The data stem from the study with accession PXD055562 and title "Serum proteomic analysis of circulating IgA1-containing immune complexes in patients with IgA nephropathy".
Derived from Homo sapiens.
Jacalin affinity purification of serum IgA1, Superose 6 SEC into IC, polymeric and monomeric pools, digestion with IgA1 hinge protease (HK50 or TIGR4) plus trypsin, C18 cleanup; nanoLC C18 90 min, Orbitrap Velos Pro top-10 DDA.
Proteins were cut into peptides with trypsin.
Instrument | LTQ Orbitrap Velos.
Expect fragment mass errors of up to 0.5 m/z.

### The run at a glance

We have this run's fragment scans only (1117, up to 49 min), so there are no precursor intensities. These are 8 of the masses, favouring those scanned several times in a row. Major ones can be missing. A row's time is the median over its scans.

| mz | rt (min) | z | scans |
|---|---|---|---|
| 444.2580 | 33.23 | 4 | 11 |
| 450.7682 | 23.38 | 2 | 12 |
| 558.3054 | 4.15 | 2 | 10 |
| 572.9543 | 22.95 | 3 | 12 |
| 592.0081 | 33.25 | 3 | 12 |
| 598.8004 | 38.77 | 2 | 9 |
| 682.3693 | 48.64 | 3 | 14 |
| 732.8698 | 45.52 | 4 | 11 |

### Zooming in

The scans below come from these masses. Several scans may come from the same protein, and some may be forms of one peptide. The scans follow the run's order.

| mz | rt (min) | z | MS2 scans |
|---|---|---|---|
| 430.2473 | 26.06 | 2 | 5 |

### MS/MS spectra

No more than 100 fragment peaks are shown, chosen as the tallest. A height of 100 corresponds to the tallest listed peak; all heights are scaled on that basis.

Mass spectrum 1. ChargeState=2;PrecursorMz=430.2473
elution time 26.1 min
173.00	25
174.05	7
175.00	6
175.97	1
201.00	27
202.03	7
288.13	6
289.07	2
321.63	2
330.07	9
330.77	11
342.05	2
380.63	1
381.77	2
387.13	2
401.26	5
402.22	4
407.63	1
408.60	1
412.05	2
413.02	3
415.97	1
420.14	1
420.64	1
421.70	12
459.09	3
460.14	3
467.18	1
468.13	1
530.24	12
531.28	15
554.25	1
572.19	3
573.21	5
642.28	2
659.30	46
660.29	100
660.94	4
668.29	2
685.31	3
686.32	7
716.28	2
Peak labels: y1 (175.00), y2 (288.13), y3 (401.26), y4 (530.24), b3 (330.07), b4 (459.09), b5 (572.19), b6 (685.31)
Putative IDs:
  ETVELIR (confidence 0.20)
  ETVELLR (confidence 0.20)
Source protein: AF4/FMR2 family member 3 (AFF3, P51826) (or a close relative), if the peptide is right

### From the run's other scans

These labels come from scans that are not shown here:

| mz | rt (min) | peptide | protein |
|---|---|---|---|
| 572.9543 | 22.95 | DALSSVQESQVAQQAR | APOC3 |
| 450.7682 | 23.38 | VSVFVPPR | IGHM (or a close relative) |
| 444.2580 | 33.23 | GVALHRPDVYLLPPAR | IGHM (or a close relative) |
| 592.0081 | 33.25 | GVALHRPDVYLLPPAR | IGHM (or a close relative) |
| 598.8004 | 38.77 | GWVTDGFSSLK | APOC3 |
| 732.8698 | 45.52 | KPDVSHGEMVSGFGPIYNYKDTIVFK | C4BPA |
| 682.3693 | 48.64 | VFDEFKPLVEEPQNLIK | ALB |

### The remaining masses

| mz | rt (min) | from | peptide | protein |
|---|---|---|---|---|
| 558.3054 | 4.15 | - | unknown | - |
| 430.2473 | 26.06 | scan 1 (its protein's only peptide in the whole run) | ETVELIR (only a guess) | AFF3 (or a close relative), if the peptide is right (rests on one peptide) |